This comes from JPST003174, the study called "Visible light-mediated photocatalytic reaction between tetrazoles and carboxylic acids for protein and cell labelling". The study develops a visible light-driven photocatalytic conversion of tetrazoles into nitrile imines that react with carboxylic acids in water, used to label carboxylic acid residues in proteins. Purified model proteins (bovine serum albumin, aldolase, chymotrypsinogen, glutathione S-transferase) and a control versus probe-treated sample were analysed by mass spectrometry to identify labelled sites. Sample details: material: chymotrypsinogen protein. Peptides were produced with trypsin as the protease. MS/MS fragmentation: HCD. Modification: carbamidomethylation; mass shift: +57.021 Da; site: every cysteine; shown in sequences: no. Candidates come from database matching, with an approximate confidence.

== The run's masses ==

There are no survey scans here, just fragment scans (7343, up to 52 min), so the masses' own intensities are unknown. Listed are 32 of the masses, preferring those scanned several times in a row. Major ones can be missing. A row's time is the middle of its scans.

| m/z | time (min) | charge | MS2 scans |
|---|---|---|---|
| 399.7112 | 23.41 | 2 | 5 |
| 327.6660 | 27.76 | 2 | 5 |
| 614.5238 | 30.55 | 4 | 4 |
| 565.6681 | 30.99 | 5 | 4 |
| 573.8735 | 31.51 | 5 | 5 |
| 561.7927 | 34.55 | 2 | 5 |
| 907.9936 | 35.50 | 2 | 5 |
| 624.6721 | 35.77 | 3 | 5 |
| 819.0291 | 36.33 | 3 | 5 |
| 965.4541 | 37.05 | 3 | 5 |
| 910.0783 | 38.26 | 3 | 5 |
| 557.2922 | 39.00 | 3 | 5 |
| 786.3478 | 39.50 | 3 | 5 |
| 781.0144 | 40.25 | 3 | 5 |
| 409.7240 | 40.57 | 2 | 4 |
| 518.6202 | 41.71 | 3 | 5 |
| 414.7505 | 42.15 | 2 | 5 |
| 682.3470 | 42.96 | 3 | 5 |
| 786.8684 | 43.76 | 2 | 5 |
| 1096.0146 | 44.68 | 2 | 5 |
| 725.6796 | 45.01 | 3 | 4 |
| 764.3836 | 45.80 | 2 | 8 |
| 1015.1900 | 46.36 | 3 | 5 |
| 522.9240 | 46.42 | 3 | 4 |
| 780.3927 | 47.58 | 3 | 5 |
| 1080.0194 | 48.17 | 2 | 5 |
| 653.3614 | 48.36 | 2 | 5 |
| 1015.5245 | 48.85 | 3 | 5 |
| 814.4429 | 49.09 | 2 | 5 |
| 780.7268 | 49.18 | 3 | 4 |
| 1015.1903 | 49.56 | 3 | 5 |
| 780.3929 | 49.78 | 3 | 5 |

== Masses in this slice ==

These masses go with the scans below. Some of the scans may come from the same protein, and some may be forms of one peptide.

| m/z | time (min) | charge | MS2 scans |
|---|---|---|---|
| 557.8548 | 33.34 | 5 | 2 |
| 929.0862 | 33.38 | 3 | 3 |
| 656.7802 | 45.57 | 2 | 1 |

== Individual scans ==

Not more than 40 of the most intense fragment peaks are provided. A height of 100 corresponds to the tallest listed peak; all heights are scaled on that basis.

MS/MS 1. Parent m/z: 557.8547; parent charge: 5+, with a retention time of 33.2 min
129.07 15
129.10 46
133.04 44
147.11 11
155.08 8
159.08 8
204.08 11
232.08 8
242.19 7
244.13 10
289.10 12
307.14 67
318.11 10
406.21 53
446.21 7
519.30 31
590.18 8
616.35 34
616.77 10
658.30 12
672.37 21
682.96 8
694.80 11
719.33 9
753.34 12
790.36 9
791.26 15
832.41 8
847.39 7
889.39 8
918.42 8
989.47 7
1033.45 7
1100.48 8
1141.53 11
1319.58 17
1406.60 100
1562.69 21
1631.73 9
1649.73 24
Peak annotations:
y1 +K: 147.11
y2 +C: 307.14
y3 +V: 406.21
y4 +L: 519.30
y5 +P: 616.35
y10: 989.47
y1-H2O: 129.10
internal CAG: 289.10
imm C(cam): 133.04
Likeliest peptide: TM[+15.9949]LCAGDARGQKDSCQGDSGGPLVCK via the M+1 peak (0.60)

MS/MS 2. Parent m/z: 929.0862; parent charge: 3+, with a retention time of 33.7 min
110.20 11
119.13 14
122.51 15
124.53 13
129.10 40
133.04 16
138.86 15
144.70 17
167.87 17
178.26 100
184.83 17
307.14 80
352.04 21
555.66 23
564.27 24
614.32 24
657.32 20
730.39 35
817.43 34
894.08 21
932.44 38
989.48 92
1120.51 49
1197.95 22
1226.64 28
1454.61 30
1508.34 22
Peak annotations:
y2 +CK: 307.14
y7: 730.39
y8 +S: 817.43
y10 +GD: 989.48
y1-H2O: 129.10
imm C(cam): 133.04
Likeliest peptide: TM[+15.9949]LCAGDARGQKDSCQGDSGGPLVCK via the M+1 peak (0.60)

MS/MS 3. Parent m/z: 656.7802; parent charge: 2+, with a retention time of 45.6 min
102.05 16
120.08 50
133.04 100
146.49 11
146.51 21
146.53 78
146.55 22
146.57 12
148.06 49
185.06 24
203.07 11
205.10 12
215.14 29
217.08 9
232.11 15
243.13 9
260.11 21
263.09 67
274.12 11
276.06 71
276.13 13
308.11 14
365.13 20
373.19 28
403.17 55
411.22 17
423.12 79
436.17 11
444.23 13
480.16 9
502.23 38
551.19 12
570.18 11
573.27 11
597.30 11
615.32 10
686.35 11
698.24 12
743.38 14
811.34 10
Peak annotations:
y1 +E: 148.06
y2 +D: 263.09
y3 +C: 423.12
y4 +F: 570.18
y6 +AG: 698.24
y7 +L: 811.34
b2 +EI: 243.13
b3 +C: 403.17
b4 +V: 502.23
b5 +L: 615.32
b6 +A: 686.35
b7 +G: 743.38
b5-H2O: 597.30
a1: 102.05
a2: 215.14
internal GF: 205.10
internal CV-CO: 232.11
internal CV: 260.11
internal IC: 274.12
internal CD: 276.06
internal AGF: 276.13
internal FC: 308.11
internal GFC: 365.13
internal ICV: 373.19
internal AGFC: 436.17
internal CVLA: 444.23
imm F: 120.08
imm C(cam): 133.04
Likeliest peptide: EICVLAGFCDE (0.99)

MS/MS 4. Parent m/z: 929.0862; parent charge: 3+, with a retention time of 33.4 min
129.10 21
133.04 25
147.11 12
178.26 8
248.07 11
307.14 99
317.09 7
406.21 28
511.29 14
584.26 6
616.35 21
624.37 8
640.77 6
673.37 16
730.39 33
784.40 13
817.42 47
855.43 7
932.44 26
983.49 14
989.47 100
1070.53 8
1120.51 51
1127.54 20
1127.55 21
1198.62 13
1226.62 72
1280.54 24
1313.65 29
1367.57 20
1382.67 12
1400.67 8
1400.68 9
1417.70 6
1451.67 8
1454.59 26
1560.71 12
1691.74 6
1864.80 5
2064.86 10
Peak annotations:
y1 +K: 147.11
y2 +C: 307.14
y3 +V: 406.21
y5 +PL: 616.35
y6 +G: 673.37
y7 +G: 730.39
y8 +S: 817.42
y9 +D: 932.44
y10 +G: 989.47
y1-H2O: 129.10
internal SC: 248.07
imm C(cam): 133.04
Likeliest peptide: TM[+15.9949]LCAGDARGQKDSCQGDSGGPLVCK via the M+1 peak (0.85)

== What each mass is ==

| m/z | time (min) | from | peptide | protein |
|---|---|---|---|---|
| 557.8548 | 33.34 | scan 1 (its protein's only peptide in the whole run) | TM[+15.9949]LCAGDARGQKDSCQGDSGGPLVCK via the M+1 peak (uncertain) | GZMK, if the peptide is right (rests on one peptide) |
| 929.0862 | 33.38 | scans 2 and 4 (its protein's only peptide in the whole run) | TM[+15.9949]LCAGDARGQKDSCQGDSGGPLVCK via the M+1 peak | GZMK (rests on one peptide) |
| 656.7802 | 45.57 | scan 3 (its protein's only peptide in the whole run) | EICVLAGFCDE | PSAP (rests on one peptide) |